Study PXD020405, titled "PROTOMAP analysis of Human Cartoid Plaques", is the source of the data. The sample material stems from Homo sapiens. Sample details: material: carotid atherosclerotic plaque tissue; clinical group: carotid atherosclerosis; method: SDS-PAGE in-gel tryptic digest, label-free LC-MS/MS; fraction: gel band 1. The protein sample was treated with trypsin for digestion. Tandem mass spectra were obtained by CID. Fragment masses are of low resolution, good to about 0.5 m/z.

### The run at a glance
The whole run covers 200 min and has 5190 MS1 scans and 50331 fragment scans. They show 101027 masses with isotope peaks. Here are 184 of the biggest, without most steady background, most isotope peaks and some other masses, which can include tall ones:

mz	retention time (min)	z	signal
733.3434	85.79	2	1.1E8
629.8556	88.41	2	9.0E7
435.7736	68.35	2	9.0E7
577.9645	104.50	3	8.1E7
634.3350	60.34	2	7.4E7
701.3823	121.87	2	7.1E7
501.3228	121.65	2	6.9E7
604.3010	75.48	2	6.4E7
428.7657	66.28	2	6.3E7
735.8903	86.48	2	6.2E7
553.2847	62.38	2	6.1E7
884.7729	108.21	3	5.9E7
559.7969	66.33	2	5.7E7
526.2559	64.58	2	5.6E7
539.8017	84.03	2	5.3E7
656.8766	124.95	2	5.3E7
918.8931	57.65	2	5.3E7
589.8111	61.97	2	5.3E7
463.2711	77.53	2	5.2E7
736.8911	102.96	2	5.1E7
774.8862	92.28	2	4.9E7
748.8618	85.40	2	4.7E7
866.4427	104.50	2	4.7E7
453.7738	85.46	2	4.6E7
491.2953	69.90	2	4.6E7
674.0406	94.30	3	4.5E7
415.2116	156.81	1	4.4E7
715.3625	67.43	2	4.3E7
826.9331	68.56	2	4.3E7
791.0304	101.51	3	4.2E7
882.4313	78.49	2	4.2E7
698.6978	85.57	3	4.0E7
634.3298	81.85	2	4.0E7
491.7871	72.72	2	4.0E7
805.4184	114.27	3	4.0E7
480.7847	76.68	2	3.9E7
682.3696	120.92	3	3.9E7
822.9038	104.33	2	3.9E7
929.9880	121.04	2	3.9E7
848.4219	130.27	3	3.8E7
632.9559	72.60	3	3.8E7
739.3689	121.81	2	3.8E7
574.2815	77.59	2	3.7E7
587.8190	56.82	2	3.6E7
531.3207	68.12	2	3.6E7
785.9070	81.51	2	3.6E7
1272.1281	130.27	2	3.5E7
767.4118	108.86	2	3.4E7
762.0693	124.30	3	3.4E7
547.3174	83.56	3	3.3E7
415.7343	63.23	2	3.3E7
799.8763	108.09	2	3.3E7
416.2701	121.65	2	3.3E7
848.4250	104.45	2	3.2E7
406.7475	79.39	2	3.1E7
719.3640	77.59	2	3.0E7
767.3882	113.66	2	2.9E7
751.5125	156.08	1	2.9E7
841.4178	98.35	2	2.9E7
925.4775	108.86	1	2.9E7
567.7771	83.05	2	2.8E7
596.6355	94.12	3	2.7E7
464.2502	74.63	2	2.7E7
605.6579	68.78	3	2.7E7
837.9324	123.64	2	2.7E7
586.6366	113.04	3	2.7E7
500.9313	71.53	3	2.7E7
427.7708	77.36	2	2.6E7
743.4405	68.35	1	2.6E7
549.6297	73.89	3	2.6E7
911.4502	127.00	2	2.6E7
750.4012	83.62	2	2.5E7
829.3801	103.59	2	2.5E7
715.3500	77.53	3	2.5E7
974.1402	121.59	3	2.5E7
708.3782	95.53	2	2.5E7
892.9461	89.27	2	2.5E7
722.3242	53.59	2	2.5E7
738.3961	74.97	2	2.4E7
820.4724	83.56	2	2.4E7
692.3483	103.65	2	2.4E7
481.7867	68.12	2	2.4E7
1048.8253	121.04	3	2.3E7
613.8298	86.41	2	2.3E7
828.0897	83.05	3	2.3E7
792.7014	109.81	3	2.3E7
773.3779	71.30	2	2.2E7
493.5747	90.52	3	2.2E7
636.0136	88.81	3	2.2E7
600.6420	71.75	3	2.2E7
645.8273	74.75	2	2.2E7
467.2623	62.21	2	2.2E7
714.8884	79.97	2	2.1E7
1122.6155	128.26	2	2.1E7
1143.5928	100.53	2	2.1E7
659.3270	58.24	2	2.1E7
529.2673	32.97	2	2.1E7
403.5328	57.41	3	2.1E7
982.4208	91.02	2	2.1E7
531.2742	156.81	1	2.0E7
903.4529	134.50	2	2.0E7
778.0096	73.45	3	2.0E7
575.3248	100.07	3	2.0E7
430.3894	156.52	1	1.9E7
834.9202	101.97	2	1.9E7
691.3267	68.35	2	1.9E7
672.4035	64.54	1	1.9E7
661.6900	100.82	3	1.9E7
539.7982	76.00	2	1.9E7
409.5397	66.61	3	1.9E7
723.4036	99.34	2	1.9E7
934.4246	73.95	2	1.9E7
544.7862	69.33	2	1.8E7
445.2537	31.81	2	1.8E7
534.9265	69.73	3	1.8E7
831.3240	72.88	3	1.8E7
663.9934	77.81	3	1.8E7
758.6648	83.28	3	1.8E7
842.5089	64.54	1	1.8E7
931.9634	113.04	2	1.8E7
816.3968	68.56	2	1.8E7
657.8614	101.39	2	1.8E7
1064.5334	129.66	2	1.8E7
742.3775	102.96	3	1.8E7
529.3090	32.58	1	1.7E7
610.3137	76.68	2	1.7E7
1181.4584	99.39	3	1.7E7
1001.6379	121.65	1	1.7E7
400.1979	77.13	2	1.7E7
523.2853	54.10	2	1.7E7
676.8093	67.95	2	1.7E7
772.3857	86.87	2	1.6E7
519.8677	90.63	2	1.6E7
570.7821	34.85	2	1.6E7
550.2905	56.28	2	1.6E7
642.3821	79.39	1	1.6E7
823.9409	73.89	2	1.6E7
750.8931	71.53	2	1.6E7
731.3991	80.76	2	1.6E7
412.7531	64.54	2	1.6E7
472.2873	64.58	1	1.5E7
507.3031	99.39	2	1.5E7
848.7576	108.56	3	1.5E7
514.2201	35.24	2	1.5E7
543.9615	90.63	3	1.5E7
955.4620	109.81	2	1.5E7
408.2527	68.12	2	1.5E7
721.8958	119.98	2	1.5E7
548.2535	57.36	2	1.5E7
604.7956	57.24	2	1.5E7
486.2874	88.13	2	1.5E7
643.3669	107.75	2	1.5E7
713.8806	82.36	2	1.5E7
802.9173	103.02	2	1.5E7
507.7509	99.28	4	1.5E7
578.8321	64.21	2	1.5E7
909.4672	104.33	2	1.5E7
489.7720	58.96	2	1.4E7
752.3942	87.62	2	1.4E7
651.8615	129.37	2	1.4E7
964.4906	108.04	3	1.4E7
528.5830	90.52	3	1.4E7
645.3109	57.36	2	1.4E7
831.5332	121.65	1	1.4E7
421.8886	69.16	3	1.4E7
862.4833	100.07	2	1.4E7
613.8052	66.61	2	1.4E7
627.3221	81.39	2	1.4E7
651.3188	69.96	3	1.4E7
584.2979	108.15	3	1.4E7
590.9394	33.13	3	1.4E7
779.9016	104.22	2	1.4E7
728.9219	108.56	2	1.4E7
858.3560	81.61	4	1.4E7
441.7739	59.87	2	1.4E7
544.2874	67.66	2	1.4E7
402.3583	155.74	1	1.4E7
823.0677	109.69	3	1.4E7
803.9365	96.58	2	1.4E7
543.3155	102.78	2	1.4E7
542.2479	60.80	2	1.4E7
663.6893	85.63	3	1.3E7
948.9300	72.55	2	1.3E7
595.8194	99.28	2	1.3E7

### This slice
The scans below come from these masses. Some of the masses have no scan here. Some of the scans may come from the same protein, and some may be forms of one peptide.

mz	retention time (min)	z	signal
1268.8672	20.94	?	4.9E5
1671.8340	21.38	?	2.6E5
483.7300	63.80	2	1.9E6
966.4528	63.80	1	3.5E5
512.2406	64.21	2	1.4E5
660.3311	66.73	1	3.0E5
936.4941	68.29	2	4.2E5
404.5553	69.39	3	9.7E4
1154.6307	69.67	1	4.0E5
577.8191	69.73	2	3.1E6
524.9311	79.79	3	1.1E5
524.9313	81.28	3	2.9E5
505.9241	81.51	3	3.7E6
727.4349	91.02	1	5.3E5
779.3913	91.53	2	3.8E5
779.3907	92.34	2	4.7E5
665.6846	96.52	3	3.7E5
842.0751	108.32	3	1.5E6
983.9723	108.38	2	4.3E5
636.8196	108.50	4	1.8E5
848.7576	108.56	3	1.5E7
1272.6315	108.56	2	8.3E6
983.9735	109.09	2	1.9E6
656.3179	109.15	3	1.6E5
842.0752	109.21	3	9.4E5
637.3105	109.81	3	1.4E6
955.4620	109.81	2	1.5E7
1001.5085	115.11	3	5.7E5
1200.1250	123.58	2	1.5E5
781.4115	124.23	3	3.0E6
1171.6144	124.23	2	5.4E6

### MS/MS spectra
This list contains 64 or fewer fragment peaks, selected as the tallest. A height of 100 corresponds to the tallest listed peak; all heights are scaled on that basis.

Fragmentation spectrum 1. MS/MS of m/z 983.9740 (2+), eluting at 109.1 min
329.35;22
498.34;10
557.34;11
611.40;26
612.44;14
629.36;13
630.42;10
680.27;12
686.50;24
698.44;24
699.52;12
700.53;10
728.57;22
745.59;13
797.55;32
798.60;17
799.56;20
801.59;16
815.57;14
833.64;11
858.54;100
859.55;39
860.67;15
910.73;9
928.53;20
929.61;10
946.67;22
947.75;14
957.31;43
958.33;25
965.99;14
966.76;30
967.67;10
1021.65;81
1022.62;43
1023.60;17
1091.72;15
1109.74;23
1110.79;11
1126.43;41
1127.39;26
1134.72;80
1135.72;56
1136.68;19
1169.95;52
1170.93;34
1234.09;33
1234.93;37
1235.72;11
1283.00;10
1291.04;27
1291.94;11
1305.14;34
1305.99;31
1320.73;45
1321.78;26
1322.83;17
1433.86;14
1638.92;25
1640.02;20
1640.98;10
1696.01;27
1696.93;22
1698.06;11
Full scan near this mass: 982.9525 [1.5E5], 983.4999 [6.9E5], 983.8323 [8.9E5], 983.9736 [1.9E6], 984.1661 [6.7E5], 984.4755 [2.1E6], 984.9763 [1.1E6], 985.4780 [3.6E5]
Candidate: no reliable match

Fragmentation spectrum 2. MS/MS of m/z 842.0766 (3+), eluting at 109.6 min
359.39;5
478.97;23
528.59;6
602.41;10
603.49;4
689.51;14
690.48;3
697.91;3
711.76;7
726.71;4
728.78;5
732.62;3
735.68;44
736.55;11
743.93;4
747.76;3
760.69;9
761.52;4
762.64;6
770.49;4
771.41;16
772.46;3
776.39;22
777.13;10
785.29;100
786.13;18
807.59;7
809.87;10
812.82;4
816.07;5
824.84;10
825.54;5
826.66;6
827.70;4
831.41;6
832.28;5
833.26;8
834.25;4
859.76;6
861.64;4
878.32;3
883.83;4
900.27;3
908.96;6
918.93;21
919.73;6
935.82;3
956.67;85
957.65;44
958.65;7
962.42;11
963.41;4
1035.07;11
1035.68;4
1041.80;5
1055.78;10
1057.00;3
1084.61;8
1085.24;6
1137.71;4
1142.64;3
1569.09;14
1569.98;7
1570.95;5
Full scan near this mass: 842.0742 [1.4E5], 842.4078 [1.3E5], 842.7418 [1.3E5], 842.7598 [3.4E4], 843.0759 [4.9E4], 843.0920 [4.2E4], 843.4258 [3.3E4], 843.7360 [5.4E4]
Candidate: not identified

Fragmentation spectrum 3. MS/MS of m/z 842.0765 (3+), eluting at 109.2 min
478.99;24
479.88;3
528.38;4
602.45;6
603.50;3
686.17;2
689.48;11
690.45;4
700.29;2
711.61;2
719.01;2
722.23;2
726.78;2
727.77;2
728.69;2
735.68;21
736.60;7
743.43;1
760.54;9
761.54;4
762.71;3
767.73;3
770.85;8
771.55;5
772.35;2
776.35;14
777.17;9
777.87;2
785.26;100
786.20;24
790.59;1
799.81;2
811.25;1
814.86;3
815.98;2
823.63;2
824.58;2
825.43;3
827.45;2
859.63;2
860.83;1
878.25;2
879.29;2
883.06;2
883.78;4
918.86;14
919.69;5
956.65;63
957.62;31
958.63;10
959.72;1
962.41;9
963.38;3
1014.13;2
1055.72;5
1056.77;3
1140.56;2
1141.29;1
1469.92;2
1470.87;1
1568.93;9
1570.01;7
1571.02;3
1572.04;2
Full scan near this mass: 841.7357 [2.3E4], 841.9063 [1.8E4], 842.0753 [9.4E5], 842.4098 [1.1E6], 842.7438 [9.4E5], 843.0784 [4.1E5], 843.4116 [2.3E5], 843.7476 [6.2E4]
Candidate: [Carbamidomethyl]-FNEEHIPDSPFVVPVASPSGDAR (prob. 10%) or FNEEH[Carbamidomethyl]IPDSPFVVPVASPSGDAR (prob. 10%) or FNEE[Carbamidomethyl]HIPDSPFVVPVASPSGDAR (prob. 5%) or FNE[Carbamidomethyl]EHIPDSPFVVPVASPSGDAR (prob. 5%) or anything else (prob. 70%)
The peaks do not settle the modification site.
Source protein: Filamin-A (FLNA, P21333), if the peptide is right
Peaks accounted for under the best match: y10++ = 478.99; y11++ = 528.38; y6 = 602.45; y6 13C = 603.50; y7 = 689.48; y7 13C = 690.45; b12++ = 735.68; y8 = 760.54; y8 13C = 761.54; b13-H2O++ or b13-NH3++ = 776.35; b13++ = 785.26; b14-H2O++ = 824.58; y9 = 859.63; y9 13C = 860.83; b16++ = 918.86; y10 = 956.65; y10 13C = 957.62; b17++ = 962.41; y11 = 1055.72; y11 13C = 1056.77; b13 = 1568.93; b13 13C = 1570.01

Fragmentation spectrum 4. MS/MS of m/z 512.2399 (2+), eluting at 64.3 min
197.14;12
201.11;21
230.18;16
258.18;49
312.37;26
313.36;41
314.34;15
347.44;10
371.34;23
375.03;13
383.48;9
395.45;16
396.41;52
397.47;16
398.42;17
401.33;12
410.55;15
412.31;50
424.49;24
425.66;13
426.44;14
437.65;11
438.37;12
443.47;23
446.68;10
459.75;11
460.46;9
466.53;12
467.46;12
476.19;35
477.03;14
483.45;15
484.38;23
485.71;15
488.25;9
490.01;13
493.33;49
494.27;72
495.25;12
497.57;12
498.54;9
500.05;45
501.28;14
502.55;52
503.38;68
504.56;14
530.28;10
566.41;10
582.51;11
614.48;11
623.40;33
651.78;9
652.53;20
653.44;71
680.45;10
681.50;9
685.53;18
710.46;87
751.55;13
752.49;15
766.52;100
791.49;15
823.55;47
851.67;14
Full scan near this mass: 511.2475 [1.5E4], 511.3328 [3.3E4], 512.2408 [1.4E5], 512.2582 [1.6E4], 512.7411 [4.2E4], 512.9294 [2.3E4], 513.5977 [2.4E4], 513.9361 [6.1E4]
Candidate: AEISFED[Carbamidomethyl]R (prob. 55%) or AEISFE[Carbamidomethyl]DR (prob. 20%) or anything else (prob. 25%)
The peaks do not settle the modification site.
Source protein: Filamin-A (FLNA, P21333), if the peptide is right
Peaks accounted for under the best match: b2 = 201.11; y4++ = 312.37; y2 = 347.44; b4 = 401.33; y6++ = 412.31; y3 = 476.19; y3 13C = 477.03; precursor-H2O++ = 503.38; b5-H2O = 530.28; y4 = 623.40; y5 = 710.46; y6 = 823.55

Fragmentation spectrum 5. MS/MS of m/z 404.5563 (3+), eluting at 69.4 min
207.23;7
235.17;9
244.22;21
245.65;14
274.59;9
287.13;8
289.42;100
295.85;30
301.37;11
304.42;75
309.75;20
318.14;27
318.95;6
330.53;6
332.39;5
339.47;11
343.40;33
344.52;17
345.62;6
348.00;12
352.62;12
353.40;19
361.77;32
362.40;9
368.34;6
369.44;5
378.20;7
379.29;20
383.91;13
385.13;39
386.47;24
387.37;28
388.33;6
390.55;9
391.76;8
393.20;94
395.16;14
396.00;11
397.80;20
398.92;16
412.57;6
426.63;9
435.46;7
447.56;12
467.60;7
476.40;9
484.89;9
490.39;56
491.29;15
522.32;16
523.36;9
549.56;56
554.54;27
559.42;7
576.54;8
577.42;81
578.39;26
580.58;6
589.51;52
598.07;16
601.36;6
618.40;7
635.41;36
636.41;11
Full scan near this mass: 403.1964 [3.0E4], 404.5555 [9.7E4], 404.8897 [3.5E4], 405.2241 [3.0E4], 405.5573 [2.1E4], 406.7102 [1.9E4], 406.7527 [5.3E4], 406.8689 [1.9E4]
Candidate: NGH[Carbamidomethyl]VGISFVPK (prob. 65%) or anything else (prob. 35%)
Source protein: Filamin-A (FLNA, P21333), if the peptide is right
Peaks accounted for: y2 = 244.22; y5++ = 289.42; b6++ = 318.14; y3 = 343.40; b7++ = 361.77; b8++ = 435.46; b9++ = 484.89; y4 = 490.39; y4 13C = 491.29; b5 = 522.32; y10++ = 549.56; y5-H2O = 559.42; y5 = 577.42; y5 13C = 578.39; b6-NH3 = 618.40; b6 = 635.41; b6 13C = 636.41

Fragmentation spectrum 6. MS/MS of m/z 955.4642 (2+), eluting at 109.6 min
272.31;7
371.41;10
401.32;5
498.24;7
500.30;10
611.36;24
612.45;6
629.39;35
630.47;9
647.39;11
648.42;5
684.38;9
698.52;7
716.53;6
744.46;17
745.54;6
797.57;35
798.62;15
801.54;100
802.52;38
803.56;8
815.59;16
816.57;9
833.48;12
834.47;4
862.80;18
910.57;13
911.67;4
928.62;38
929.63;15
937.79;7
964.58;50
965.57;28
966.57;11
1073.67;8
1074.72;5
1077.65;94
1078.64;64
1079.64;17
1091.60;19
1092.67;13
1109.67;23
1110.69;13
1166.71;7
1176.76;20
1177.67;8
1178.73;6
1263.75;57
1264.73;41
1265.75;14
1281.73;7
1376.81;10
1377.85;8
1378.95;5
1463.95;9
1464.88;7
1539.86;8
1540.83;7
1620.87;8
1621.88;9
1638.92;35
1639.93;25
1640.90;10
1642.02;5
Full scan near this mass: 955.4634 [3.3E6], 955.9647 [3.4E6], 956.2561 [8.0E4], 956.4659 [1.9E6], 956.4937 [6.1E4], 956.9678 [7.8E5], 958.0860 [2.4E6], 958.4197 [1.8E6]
Candidate: EGPYSISVLYGDEEVPR (prob. 99%)
Source protein: Filamin-A (FLNA, P21333)
Peaks accounted for: y2 = 272.31; y3 = 371.41; y4 = 500.30; y5-H2O = 611.36; y5 or b6-H2O = 629.39; b6 = 647.39; b6 13C = 648.42; b7-H2O = 716.53; y6 = 744.46; y6 13C = 745.54; y7 = 801.54; y7 13C = 802.52; b8-H2O = 815.59; b8-H2O 13C = 816.57; b8 = 833.48; b8 13C = 834.47; y15++ = 862.80; b9-H2O = 928.62; b9-H2O 13C = 929.63; y8 = 964.58; y8 13C = 965.57; y9 = 1077.65; y9 13C = 1078.64; b10-H2O = 1091.60; b10-H2O 13C = 1092.67; b10 = 1109.67; b10 13C = 1110.69; b11 = 1166.71; y10 = 1176.76; y10 13C = 1177.67; y11 = 1263.75; y11 13C = 1264.73; b12 = 1281.73; y12 = 1376.81; y12 13C = 1377.85; y13 = 1463.95; y13 13C = 1464.88; b14 = 1539.86; b14 13C = 1540.83; b15-H2O = 1620.87; b15 = 1638.92; b15 13C = 1639.93

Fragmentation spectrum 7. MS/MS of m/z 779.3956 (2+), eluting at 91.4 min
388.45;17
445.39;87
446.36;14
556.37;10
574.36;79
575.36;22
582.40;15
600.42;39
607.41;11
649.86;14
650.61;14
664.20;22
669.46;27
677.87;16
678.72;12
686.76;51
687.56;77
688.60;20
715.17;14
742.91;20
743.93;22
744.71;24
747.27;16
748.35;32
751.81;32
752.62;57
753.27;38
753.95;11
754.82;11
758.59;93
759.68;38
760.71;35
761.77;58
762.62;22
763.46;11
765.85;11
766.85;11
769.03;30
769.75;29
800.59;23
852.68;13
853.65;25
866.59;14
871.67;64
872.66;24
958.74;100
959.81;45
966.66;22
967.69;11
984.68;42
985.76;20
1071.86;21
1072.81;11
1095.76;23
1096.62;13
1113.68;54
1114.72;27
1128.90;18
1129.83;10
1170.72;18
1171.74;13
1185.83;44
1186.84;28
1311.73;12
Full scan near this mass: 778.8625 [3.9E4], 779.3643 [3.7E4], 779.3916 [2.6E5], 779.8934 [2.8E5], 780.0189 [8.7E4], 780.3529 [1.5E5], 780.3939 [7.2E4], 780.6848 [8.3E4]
Candidate: no confident match

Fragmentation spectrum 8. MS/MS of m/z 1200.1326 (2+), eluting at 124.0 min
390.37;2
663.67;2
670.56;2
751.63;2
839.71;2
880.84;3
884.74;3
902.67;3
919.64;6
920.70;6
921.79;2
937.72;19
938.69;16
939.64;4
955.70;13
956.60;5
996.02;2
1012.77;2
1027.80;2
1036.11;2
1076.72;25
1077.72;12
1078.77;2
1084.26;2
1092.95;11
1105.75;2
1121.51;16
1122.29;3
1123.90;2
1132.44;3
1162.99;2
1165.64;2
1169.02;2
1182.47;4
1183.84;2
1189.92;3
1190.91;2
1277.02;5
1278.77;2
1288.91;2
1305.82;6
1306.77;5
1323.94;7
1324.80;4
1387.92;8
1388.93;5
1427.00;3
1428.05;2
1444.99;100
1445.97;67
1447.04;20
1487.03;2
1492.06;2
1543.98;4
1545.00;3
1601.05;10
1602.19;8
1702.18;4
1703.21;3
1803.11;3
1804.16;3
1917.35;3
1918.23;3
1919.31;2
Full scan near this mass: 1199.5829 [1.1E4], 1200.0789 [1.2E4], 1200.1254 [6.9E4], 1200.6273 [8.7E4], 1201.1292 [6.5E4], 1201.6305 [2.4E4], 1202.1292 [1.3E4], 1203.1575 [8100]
Candidate: ASGPGLNTTGVPASLPVEFTID[Carbamidomethyl]AK (prob. 60%) or ASGPGLNTTGVPASLPVE[Carbamidomethyl]FTIDAK (prob. 10%) or anything else (prob. 30%)
The peaks do not settle the modification site.
Source protein: Filamin-A (FLNA, P21333), if the peptide is right
Peaks accounted for under the best match: y3 = 390.37; a8 = 670.56; y6 = 751.63; y7 = 880.84; b11-H2O = 937.72; b11 = 955.70; b11 13C = 956.60; y9 = 1076.72; y9 13C = 1077.72; y21++ = 1092.95; b13-H2O = 1105.75; y22++ = 1121.51; b13 = 1123.90; y10 = 1189.92; y10 13C = 1190.91; y11 = 1277.02; b15-H2O = 1305.82; b15 = 1323.94; b15 13C = 1324.80; y13-H2O = 1427.00; y13-H2O 13C = 1428.05; y13 = 1444.99; y13 13C = 1445.97; y14 = 1543.98; y14 13C = 1545.00; y15 = 1601.05; y15 13C = 1602.19; y16 = 1702.18; y16 13C = 1703.21; y17 = 1803.11; y17 13C = 1804.16

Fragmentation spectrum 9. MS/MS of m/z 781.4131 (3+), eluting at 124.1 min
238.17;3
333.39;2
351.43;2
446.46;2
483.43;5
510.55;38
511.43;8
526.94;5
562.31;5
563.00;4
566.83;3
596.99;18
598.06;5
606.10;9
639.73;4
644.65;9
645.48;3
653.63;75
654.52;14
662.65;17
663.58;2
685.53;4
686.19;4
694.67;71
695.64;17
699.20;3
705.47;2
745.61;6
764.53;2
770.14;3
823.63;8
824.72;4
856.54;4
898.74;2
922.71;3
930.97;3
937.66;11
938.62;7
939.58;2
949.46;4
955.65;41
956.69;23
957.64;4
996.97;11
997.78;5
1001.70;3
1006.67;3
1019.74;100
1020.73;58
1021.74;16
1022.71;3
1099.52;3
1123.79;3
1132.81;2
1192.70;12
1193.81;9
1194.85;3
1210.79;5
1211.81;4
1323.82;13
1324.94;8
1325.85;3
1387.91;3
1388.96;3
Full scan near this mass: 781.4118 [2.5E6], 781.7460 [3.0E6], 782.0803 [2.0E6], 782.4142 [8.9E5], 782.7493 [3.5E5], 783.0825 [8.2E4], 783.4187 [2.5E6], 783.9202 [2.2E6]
Candidate: ASGPGLNTTGVPASLPVEFTIDAK (prob. 99%)
Source protein: Filamin-A (FLNA, P21333)
Peaks accounted for: y3 = 333.39; y4 = 446.46; b6 = 483.43; y9++ = 510.55; b12++ = 526.94; b14-H2O++ = 596.99; b14++ = 606.10; b15-H2O++ = 653.63; b15++ = 662.65; y13++ or y6 = 694.67; y7 = 823.63; y7 13C = 824.72; b10 = 856.54; b19++ = 898.74; y8 = 922.71; b11-H2O = 937.66; b11 = 955.65; b11 13C = 956.69; b21-H2O++ = 996.97; y9-H2O = 1001.70; y9 = 1019.74; y9 13C = 1020.73; b13 = 1123.79; y10 = 1132.81; b14-H2O = 1192.70; b14-H2O 13C = 1193.81; b14 = 1210.79; b14 13C = 1211.81; b15 = 1323.82; b15 13C = 1324.94; y13 = 1387.91; y13 13C = 1388.96

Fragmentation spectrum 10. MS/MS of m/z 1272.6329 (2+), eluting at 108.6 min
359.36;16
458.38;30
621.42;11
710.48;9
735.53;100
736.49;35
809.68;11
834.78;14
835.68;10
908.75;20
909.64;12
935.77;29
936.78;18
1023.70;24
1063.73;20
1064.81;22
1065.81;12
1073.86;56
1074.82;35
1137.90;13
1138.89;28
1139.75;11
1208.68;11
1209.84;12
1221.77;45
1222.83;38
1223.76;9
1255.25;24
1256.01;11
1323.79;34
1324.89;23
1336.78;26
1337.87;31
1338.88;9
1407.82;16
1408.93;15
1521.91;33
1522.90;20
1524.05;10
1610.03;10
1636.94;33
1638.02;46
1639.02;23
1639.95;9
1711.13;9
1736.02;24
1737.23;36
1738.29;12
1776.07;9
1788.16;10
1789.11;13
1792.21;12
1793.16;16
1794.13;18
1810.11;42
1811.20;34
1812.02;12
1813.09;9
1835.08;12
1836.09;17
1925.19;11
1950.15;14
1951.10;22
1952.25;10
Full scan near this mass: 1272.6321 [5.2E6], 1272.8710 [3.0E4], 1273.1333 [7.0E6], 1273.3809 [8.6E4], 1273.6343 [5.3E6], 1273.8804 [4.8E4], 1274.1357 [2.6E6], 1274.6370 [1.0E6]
Candidate: GLVEPVDVVDNADGTQTVNYVPSR (prob. 99%)
Source protein: Filamin-A (FLNA, P21333)
Peaks accounted for: y3 = 359.36; y4 = 458.38; y5 = 621.42; b7 = 710.48; y6 = 735.53; y6 13C = 736.49; b8 = 809.68; y7 = 834.78; b9 = 908.75; b9 13C = 909.64; y8 = 935.77; y8 13C = 936.78; b10 = 1023.70; y9 = 1063.73; y20-H2O++ = 1064.81; y20++ = 1073.86; b12 = 1208.68; y11 = 1221.77; y11 13C = 1222.83; b13 = 1323.79; b13 13C = 1324.89; y12 = 1336.78; y13 = 1407.82; y13 13C = 1408.93; y14 = 1521.91; y14 13C = 1522.90; b16 = 1610.03; y15 = 1636.94; y16 = 1736.02; b18 = 1810.11; b18 13C = 1811.20; y17 = 1835.08; y17 13C = 1836.09; y18 = 1950.15

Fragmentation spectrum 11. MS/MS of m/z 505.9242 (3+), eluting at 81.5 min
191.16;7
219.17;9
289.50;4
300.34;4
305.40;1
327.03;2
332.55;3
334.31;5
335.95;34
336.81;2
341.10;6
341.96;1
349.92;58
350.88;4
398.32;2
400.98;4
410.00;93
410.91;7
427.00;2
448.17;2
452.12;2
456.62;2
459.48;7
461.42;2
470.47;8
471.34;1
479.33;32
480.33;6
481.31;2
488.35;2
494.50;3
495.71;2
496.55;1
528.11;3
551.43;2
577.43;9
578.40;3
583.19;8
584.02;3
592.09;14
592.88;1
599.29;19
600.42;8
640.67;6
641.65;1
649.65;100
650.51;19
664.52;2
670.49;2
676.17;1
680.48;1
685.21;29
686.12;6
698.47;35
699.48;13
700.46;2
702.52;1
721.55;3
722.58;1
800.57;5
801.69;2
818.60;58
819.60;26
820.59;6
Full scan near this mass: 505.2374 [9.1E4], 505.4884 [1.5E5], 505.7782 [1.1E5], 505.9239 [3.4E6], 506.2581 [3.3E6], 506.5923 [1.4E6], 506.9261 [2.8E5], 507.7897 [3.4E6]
Candidate: FADQHVPGSPFSVK (prob. 99%)
Source protein: Filamin-A (FLNA, P21333)
Peaks accounted for: a2 = 191.16; b2 = 219.17; b3 = 334.31; b6++ = 349.92; b7++ = 398.32; y8++ = 410.00; y9++ = 459.48; b9++ = 470.47; y5 = 577.43; y5 13C = 578.40; y11++ = 592.09; b5 = 599.29; b5 13C = 600.42; y12++ = 649.65; y13++ or b13++ = 685.21; b6 = 698.47; b6 13C = 699.48; y7 = 721.55; y7 13C = 722.58; y8 = 818.60; y8 13C = 819.60

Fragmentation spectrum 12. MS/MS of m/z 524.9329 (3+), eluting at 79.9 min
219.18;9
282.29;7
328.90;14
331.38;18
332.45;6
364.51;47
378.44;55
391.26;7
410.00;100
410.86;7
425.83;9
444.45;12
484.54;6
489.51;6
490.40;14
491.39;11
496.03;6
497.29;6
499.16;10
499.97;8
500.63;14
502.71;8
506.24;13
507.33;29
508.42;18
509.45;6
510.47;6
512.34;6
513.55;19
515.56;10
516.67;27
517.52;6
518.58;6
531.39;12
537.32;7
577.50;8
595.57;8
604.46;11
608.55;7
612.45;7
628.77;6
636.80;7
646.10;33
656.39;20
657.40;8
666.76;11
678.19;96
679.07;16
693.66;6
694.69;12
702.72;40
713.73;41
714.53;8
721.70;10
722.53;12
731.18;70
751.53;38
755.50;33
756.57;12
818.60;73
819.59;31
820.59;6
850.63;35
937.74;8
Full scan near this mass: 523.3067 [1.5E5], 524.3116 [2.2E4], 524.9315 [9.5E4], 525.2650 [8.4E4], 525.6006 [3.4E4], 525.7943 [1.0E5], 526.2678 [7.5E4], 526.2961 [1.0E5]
Candidate: FAD[Carbamidomethyl]QHVPGSPFSVK (prob. 45%) or FADQH[Carbamidomethyl]VPGSPFSVK (prob. 30%) or anything else (prob. 25%)
The peaks do not settle the modification site.
Source protein: Filamin-A (FLNA, P21333), if the peptide is right
Peaks accounted for under the best match: b2 = 219.18; b5++ = 328.90; b6++ = 378.44; b3 = 391.26; y8++ = 410.00; b9++ = 499.16; y5 = 577.50; b5 = 656.39; b5 13C = 657.40; y12++ = 678.19; y13++ = 713.73; y7 = 721.70; b6 = 755.50; b6 13C = 756.57; y8 = 818.60; y8 13C = 819.59

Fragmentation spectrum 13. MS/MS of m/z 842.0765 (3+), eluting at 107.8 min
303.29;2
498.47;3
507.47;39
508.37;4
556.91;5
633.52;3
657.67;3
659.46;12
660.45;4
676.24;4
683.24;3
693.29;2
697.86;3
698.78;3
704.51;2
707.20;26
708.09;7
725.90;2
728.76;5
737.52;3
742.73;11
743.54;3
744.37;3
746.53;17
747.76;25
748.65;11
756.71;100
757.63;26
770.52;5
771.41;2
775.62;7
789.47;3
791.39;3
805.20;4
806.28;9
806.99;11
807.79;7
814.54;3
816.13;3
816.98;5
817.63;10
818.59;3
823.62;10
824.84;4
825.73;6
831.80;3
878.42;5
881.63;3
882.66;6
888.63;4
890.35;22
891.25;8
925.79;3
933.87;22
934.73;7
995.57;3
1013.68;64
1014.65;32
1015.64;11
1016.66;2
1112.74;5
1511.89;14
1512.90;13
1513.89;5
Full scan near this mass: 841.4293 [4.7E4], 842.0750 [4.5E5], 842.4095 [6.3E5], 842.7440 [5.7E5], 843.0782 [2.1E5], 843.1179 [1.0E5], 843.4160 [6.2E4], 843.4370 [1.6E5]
Candidate: FNEEHIPDSPFVVPVASPSGD[Carbamidomethyl]AR (prob. 35%) or anything else (prob. 65%)
Source protein: Filamin-A (FLNA, P21333), if the peptide is right
Peaks accounted for: y10++ = 507.47; y11++ = 556.91; b11++ = 657.67; y6 = 659.46; y6 13C = 660.45; b12++ = 707.20; y14++ = 728.76; y7 = 746.53; b13-H2O++ = 747.76; b13++ = 756.71; b6 = 770.52; b6 13C = 771.41; b14++ = 805.20; y8 = 817.63; y8 13C = 818.59; b16++ = 890.35; b17++ = 933.87; y10-H2O = 995.57; y10 = 1013.68; y10 13C = 1014.65; y11 = 1112.74; b13 = 1511.89; b13 13C = 1512.90

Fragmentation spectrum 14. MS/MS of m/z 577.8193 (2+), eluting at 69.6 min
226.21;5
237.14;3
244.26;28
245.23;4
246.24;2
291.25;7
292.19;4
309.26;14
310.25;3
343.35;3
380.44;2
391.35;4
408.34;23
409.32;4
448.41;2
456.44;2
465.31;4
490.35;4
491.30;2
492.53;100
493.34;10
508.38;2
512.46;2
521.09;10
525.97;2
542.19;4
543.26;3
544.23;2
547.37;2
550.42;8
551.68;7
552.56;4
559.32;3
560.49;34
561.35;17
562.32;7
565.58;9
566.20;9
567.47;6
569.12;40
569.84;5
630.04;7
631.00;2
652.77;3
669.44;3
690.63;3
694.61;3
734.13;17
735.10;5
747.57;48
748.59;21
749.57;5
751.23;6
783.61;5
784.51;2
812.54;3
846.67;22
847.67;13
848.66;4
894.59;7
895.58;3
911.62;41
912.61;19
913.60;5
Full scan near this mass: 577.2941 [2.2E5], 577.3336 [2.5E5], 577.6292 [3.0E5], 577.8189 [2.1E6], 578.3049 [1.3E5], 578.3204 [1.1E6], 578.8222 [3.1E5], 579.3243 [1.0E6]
Candidate: NGHVGISFVPK (prob. 99%)
Source protein: Filamin-A (FLNA, P21333)
Peaks accounted for: y2 = 244.26; b3-H2O = 291.25; b3 = 309.26; y3 = 343.35; b4-NH3 = 391.35; b4 = 408.34; b4 13C = 409.32; b5 = 465.31; y4 = 490.35; y9++ = 492.53; y10++ = 521.09; a6 = 550.42; b6-H2O or y5-NH3 = 560.49; precursor-H2O++ = 569.12; y6 = 690.63; y7 = 747.57; y7 13C = 748.59; b8 = 812.54; y8 = 846.67; y8 13C = 847.67; b9-NH3 = 894.59; b9-NH3 13C = 895.58; b9 = 911.62; b9 13C = 912.61

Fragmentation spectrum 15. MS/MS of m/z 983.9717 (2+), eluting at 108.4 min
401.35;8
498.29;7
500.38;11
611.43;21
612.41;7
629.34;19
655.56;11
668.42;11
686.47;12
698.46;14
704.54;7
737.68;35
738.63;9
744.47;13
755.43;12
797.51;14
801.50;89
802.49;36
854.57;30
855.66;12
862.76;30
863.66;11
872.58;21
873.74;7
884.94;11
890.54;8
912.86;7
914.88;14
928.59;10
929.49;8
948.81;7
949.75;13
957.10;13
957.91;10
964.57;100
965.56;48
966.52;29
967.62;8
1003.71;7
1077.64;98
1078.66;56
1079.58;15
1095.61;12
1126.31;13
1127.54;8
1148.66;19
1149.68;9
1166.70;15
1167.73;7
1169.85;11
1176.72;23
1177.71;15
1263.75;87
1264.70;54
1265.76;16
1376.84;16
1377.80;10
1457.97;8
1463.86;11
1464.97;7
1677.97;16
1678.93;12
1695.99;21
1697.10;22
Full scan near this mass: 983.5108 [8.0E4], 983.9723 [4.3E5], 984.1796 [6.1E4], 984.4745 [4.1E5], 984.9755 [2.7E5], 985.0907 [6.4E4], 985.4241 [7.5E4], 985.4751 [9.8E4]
Compared with scan 6, the neutral mass is about 57.02 Da heavier. Recurring here: scan 6's y7, y8, y9, y10, y11, y12, y13 and y15++. Moved by the same mass: scan 6's b6 to 704.54, b8 to 890.54, b10 to 1166.70, b15 to 1695.99.
Candidate: E[Carbamidomethyl]GPYSISVLYGDEEVPR (prob. 60%) or [Carbamidomethyl]-EGPYSISVLYGDEEVPR (prob. 10%) or anything else (prob. 30%)
The peaks do not settle the modification site.
Source protein: Filamin-A (FLNA, P21333), if the peptide is right
Peaks accounted for under the best match: y4 = 500.38; y5-H2O = 611.43; y5 = 629.34; b6-H2O = 686.47; b6 = 704.54; y6 = 744.47; y7 = 801.50; y7 13C = 802.49; y15++ = 862.76; b8-H2O = 872.58; b8-H2O 13C = 873.74; b8 = 890.54; y8 = 964.57; y8 13C = 965.56; b9 = 1003.71; y9 = 1077.64; y9 13C = 1078.66; b10-H2O = 1148.66; b10-H2O 13C = 1149.68; b10 = 1166.70; b10 13C = 1167.73; y10 = 1176.72; y10 13C = 1177.71; y11 = 1263.75; y11 13C = 1264.70; y12 = 1376.84; y12 13C = 1377.80; y13 = 1463.86; y13 13C = 1464.97; b15-H2O = 1677.97; b15-H2O 13C = 1678.93; b15 = 1695.99; b15 13C = 1697.10

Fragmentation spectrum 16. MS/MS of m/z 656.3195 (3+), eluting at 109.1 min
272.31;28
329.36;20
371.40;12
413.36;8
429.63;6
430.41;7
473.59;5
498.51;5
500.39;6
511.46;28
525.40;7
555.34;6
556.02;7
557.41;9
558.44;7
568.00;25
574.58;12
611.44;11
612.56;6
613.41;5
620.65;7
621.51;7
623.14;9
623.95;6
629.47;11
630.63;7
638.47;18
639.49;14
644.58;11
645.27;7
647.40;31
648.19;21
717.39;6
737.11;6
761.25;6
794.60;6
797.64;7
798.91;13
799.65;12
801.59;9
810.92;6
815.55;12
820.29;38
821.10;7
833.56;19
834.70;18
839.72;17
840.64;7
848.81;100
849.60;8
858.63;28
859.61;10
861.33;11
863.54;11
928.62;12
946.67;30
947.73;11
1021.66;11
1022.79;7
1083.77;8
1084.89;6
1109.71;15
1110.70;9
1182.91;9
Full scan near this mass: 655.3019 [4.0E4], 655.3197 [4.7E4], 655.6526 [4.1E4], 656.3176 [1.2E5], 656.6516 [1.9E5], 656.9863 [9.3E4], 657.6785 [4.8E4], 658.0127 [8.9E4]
Against scan 6, the neutral mass is about 57.02 Da heavier. The peaks in common include that scan's b6, b8, b10, y2, y3 and y4. Moved by the same mass: scan 6's y6 to 801.59, y7 to 858.63, y8 to 1021.66.
Candidate: EGPYSISVLYGD[Carbamidomethyl]EEVPR (prob. 50%) or EGPYSISVLYGDEE[Carbamidomethyl]VPR (prob. 10%) or EGPYSISVLYGDE[Carbamidomethyl]EVPR (prob. 10%) or anything else (prob. 30%)
The peaks do not settle the modification site.
Source protein: Filamin-A (FLNA, P21333), if the peptide is right
Peaks accounted for under the best match: y2 = 272.31; y3 = 371.40; y4 = 500.39; y8++ = 511.46; b10++ = 555.34; y9++ = 568.00; y5-H2O = 611.44; y5 = 629.47; b6 = 647.40; y13++ = 761.25; b14++ = 798.91; y6 = 801.59; b8-H2O = 815.55; b8 = 833.56; b15-H2O++ = 839.72; b15++ = 848.81; y7 = 858.63; y7 13C = 859.61; b9-H2O = 928.62; b9 = 946.67; b9 13C = 947.73; y8 = 1021.66; y8 13C = 1022.79; b10 = 1109.71; b10 13C = 1110.70

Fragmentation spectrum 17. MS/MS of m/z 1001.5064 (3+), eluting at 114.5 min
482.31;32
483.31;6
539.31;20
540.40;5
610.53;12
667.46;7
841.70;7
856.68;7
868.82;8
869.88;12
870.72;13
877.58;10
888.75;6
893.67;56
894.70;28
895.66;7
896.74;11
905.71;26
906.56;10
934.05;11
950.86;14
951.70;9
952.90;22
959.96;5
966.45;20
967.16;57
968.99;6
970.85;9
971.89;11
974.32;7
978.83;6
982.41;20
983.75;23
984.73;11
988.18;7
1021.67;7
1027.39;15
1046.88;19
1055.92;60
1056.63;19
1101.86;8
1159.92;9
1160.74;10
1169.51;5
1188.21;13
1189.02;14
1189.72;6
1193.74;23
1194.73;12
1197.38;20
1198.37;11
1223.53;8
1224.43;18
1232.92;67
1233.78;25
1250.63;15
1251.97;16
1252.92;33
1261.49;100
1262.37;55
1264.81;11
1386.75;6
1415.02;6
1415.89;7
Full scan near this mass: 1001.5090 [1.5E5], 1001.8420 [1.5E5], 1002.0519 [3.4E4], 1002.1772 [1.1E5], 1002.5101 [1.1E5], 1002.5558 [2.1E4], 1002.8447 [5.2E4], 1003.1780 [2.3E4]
Candidate: FGGEH[Carbamidomethyl]VPNSPFQVTALAGDQPSVQPPLR (prob. 15%) or [Carbamidomethyl]-FGGEHVPNSPFQVTALAGDQPSVQPPLR (prob. 15%) or FGGE[Carbamidomethyl]HVPNSPFQVTALAGDQPSVQPPLR (prob. 10%) or anything else (prob. 60%)
The peaks do not settle the modification site.
Source protein: Filamin-A (FLNA, P21333), if the peptide is right
Peaks accounted for under the best match: y4 = 482.31; y4 13C = 483.31; y5 = 610.53; b16++ = 869.88; y8 = 893.67; y8 13C = 894.70; b17++ = 905.71; b18++ = 934.05; b9 = 982.41; y9 = 1021.67; b20++ = 1055.92; b23-H2O++ = 1188.21; y11 = 1193.74; y11 13C = 1194.73; b23++ = 1197.38; b24++ = 1261.49; y12 = 1264.81; b27++ = 1415.02

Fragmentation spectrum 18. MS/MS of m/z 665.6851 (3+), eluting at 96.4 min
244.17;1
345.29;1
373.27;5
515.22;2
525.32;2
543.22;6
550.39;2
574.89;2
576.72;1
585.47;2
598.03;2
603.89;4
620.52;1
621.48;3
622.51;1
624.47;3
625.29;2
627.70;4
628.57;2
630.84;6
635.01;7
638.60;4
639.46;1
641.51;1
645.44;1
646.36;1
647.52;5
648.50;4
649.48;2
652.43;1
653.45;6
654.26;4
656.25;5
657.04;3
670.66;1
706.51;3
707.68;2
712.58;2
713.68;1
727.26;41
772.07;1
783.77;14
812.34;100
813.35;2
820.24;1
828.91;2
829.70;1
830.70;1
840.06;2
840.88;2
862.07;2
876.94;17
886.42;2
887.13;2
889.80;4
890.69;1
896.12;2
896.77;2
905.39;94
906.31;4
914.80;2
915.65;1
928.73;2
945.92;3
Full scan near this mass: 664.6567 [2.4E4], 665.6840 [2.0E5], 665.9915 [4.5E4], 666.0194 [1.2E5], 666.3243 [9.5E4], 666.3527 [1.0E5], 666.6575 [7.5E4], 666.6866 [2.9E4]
Candidate: DAGEGLLAVQITDPE[Carbamidomethyl]GKPK (prob. 45%) or DAGEGLLAVQITD[Carbamidomethyl]PEGKPK (prob. 15%) or DAGEGLLAVQITDPEGK[Carbamidomethyl]PK (prob. 10%) or anything else (prob. 30%)
The peaks do not settle the modification site.
Source protein: Filamin-A (FLNA, P21333), if the peptide is right
Peaks accounted for under the best match: b4 = 373.27; b6 = 543.22; y11++ = 635.01; b7 = 656.25; b8 or y13++ = 727.26; b15++ or y14++ = 783.77; b16++ or y15++ = 812.34; y16++ or b17++ = 876.94; y17++ = 905.39

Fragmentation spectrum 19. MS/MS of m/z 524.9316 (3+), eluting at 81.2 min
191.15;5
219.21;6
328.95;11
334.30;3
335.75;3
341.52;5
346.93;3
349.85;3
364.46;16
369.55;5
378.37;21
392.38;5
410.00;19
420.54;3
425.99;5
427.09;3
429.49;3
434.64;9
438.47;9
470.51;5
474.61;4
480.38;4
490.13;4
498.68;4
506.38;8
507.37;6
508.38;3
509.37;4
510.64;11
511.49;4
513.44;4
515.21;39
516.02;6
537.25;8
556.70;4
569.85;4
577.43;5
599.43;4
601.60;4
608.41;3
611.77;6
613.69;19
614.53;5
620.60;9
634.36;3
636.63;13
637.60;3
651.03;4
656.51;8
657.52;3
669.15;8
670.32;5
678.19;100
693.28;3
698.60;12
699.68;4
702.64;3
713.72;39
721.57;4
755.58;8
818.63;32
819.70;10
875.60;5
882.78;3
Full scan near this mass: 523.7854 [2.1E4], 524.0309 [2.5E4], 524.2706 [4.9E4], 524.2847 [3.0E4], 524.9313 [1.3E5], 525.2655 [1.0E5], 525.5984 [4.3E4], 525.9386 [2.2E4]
Against scan 11, the neutral mass is about 57.02 Da heavier. Recurring here: that scan's b2, b3, y5, y7, y8 and y8++. Shifted by that mass, divided by the ion's charge: that scan's b5 to 656.51, b6 to 755.58, b6++ to 378.37, y11++ to 620.60, y12++ to 678.19.
Candidate: FADQH[Carbamidomethyl]VPGSPFSVK (prob. 70%) or FAD[Carbamidomethyl]QHVPGSPFSVK (prob. 15%) or anything else (prob. 15%)
The peaks do not settle the modification site.
Source protein: Filamin-A (FLNA, P21333)
Peaks accounted for under the best match: b2 = 219.21; b5++ = 328.95; b3 = 334.30; b6++ = 378.37; y8++ = 410.00; y4 = 480.38; y5 = 577.43; y11++ = 620.60; b5 = 656.51; b5 13C = 657.52; y12++ = 678.19; y13++ = 713.72; y7 = 721.57; b6 = 755.58; y8 = 818.63; y8 13C = 819.70

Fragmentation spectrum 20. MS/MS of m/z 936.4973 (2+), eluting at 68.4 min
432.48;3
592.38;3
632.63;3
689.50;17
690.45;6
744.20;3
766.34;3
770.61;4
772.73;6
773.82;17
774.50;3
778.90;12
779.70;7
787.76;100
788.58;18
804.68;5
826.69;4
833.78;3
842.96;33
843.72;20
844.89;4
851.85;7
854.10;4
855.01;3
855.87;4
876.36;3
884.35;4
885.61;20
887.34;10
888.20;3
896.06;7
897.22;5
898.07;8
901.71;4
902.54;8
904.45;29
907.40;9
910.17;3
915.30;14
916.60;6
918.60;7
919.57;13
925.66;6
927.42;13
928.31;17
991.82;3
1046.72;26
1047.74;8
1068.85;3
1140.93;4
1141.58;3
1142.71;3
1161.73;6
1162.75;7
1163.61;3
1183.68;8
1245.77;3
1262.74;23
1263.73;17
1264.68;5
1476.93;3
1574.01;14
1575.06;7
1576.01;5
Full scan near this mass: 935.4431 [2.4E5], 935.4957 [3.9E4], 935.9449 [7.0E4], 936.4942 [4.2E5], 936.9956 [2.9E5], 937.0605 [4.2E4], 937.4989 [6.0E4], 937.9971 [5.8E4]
Candidate: not identified

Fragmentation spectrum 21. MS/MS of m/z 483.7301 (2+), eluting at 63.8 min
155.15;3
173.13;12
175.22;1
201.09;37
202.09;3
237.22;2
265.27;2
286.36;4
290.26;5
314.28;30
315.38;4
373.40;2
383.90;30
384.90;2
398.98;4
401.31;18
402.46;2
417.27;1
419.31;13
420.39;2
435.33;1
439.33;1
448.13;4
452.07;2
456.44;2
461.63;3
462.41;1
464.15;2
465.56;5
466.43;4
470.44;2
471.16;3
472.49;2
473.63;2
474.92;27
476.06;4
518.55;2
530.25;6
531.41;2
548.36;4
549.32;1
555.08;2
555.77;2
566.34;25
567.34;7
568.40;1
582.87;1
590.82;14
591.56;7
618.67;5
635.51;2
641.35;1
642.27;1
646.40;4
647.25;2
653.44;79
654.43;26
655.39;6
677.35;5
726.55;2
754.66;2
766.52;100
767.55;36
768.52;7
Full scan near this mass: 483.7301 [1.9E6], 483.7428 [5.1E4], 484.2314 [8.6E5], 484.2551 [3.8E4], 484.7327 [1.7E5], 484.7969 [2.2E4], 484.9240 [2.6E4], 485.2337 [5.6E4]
Candidate: AEISFEDR (prob. 99%)
Source protein: Filamin-A (FLNA, P21333)
Peaks accounted for: a2 = 173.13; b2 = 201.09; a3 = 286.36; y2 = 290.26; b3 = 314.28; y6++ = 383.90; b4 = 401.31; b4 13C = 402.46; y3 = 419.31; y3 13C = 420.39; precursor-H2O++ = 474.92; y4 = 566.34; y4 13C = 567.34; y5 = 653.44; y5 13C = 654.43; b6 = 677.35; y6 = 766.52; y6 13C = 767.55

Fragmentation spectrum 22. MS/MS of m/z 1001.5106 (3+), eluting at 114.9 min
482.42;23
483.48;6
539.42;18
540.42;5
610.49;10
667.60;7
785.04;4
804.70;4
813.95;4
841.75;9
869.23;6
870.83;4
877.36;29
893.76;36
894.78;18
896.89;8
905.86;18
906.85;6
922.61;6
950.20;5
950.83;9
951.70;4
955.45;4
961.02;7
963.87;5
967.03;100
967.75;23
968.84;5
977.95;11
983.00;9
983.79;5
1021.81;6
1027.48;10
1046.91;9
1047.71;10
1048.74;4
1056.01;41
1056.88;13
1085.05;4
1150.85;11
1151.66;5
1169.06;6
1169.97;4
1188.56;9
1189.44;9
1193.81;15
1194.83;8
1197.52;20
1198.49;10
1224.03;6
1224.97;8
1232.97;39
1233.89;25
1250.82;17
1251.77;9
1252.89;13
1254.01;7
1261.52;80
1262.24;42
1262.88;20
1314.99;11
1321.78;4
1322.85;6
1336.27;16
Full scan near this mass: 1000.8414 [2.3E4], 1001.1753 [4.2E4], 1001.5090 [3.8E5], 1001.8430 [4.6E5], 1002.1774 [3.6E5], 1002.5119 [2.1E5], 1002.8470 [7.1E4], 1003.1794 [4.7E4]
Candidate: FGGEHVPNSPFQVTALAGD[Carbamidomethyl]QPSVQPPLR (prob. 40%) or anything else (prob. 60%)
Source protein: Filamin-A (FLNA, P21333), if the peptide is right
Peaks accounted for: y4 = 482.42; y4 13C = 483.48; y5 = 610.49; b15++ = 785.04; b16++ = 841.75; b17++ = 877.36; y8 = 893.76; y8 13C = 894.78; b18++ = 905.86; y9 = 1021.81; y10 = 1193.81; y10 13C = 1194.83; b23++ = 1197.52; y11 = 1250.82; y11 13C = 1251.77; b24++ = 1261.52; y12 = 1321.78

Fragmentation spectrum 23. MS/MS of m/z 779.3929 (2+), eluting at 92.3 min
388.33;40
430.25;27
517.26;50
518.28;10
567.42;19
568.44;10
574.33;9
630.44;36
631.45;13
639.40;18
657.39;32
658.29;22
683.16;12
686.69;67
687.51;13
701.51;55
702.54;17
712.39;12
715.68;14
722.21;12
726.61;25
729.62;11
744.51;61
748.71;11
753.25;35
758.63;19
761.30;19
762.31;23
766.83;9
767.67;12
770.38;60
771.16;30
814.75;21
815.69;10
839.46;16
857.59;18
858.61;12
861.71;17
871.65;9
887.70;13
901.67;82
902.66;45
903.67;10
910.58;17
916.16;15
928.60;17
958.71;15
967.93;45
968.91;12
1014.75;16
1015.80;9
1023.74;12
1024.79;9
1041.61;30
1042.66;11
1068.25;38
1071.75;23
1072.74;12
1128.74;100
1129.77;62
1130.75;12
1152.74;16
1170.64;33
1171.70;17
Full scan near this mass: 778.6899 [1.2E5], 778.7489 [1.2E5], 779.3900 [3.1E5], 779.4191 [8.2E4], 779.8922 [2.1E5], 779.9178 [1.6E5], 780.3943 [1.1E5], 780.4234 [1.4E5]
Candidate: DAGE[Carbamidomethyl]GGLSLAIEGPSK (prob. 55%) or D[Carbamidomethyl]AGEGGLSLAIEGPSK (prob. 15%) or anything else (prob. 30%)
The peaks do not settle the modification site.
Source protein: Filamin-A (FLNA, P21333), if the peptide is right
Peaks accounted for under the best match: y4 = 388.33; b4 = 430.25; y5 = 517.26; y5 13C = 518.28; y6 = 630.44; y6 13C = 631.45; b7-H2O = 639.40; b7 = 657.39; y14++ = 686.69; y7 = 701.51; y7 13C = 702.54; y15++ = 722.21; b8 = 744.51; precursor-H2O++ = 770.38; b9-H2O = 839.46; b9 = 857.59; b9 13C = 858.61; y9 = 901.67; y9 13C = 902.66; b10-H2O = 910.58; b10 = 928.60; y10 = 1014.75; y10 13C = 1015.80; b11 = 1041.61; b11 13C = 1042.66; y11 = 1071.75; y11 13C = 1072.74; y12 = 1128.74; y12 13C = 1129.77; b12-H2O = 1152.74; b12 = 1170.64; b12 13C = 1171.70

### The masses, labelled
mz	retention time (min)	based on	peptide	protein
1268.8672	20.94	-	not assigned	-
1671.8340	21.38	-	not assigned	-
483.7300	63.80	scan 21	AEISFEDR	FLNA
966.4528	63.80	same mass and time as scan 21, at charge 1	AEISFEDR	FLNA
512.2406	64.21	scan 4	AEISFED[Carbamidomethyl]R (uncertain)	FLNA, if the peptide is right
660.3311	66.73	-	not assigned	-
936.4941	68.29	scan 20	not assigned	-
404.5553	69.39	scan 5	NGH[Carbamidomethyl]VGISFVPK (uncertain)	FLNA, if the peptide is right
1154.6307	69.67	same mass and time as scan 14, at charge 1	NGHVGISFVPK	FLNA
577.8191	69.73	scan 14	NGHVGISFVPK	FLNA
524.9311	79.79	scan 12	FAD[Carbamidomethyl]QHVPGSPFSVK (only a guess)	FLNA, if the peptide is right
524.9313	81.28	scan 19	FADQH[Carbamidomethyl]VPGSPFSVK (site uncertain)	FLNA
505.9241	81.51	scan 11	FADQHVPGSPFSVK	FLNA
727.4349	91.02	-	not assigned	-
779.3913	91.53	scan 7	not assigned	-
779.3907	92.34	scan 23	DAGE[Carbamidomethyl]GGLSLAIEGPSK (uncertain)	FLNA, if the peptide is right
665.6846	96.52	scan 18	DAGEGLLAVQITDPE[Carbamidomethyl]GKPK (only a guess)	FLNA, if the peptide is right
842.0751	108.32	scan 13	FNEEHIPDSPFVVPVASPSGD[Carbamidomethyl]AR (only a guess)	FLNA, if the peptide is right
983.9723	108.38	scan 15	E[Carbamidomethyl]GPYSISVLYGDEEVPR (uncertain)	FLNA, if the peptide is right
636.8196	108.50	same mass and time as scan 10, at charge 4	GLVEPVDVVDNADGTQTVNYVPSR	FLNA
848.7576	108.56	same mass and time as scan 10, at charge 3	GLVEPVDVVDNADGTQTVNYVPSR	FLNA
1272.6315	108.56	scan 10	GLVEPVDVVDNADGTQTVNYVPSR	FLNA
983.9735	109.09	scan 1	not assigned	-
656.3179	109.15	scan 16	EGPYSISVLYGD[Carbamidomethyl]EEVPR (uncertain)	FLNA, if the peptide is right
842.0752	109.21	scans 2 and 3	[Carbamidomethyl]-FNEEHIPDSPFVVPVASPSGDAR (only a guess)	FLNA, if the peptide is right
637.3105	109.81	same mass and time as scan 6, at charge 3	EGPYSISVLYGDEEVPR	FLNA
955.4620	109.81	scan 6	EGPYSISVLYGDEEVPR	FLNA
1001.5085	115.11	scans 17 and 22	FGGEHVPNSPFQVTALAGD[Carbamidomethyl]QPSVQPPLR (only a guess)	FLNA, if the peptide is right
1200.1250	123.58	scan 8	ASGPGLNTTGVPASLPVEFTID[Carbamidomethyl]AK (uncertain)	FLNA, if the peptide is right
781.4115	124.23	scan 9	ASGPGLNTTGVPASLPVEFTIDAK	FLNA
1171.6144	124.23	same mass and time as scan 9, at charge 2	ASGPGLNTTGVPASLPVEFTIDAK	FLNA

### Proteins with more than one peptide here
- Scans 6, 9, 10, 11, 14, 19 and 21: 6 peptides of Filamin-A (FLNA, P21333). These scans cover residues 1492-1532, 1550-1573, 2004-2014, 2120-2133 and 2281-2288 of its 2647 residues. Scans 3, 4, 5, 8, 12, 13, 15, 16, 17, 18, 22 and 23 may belong here too.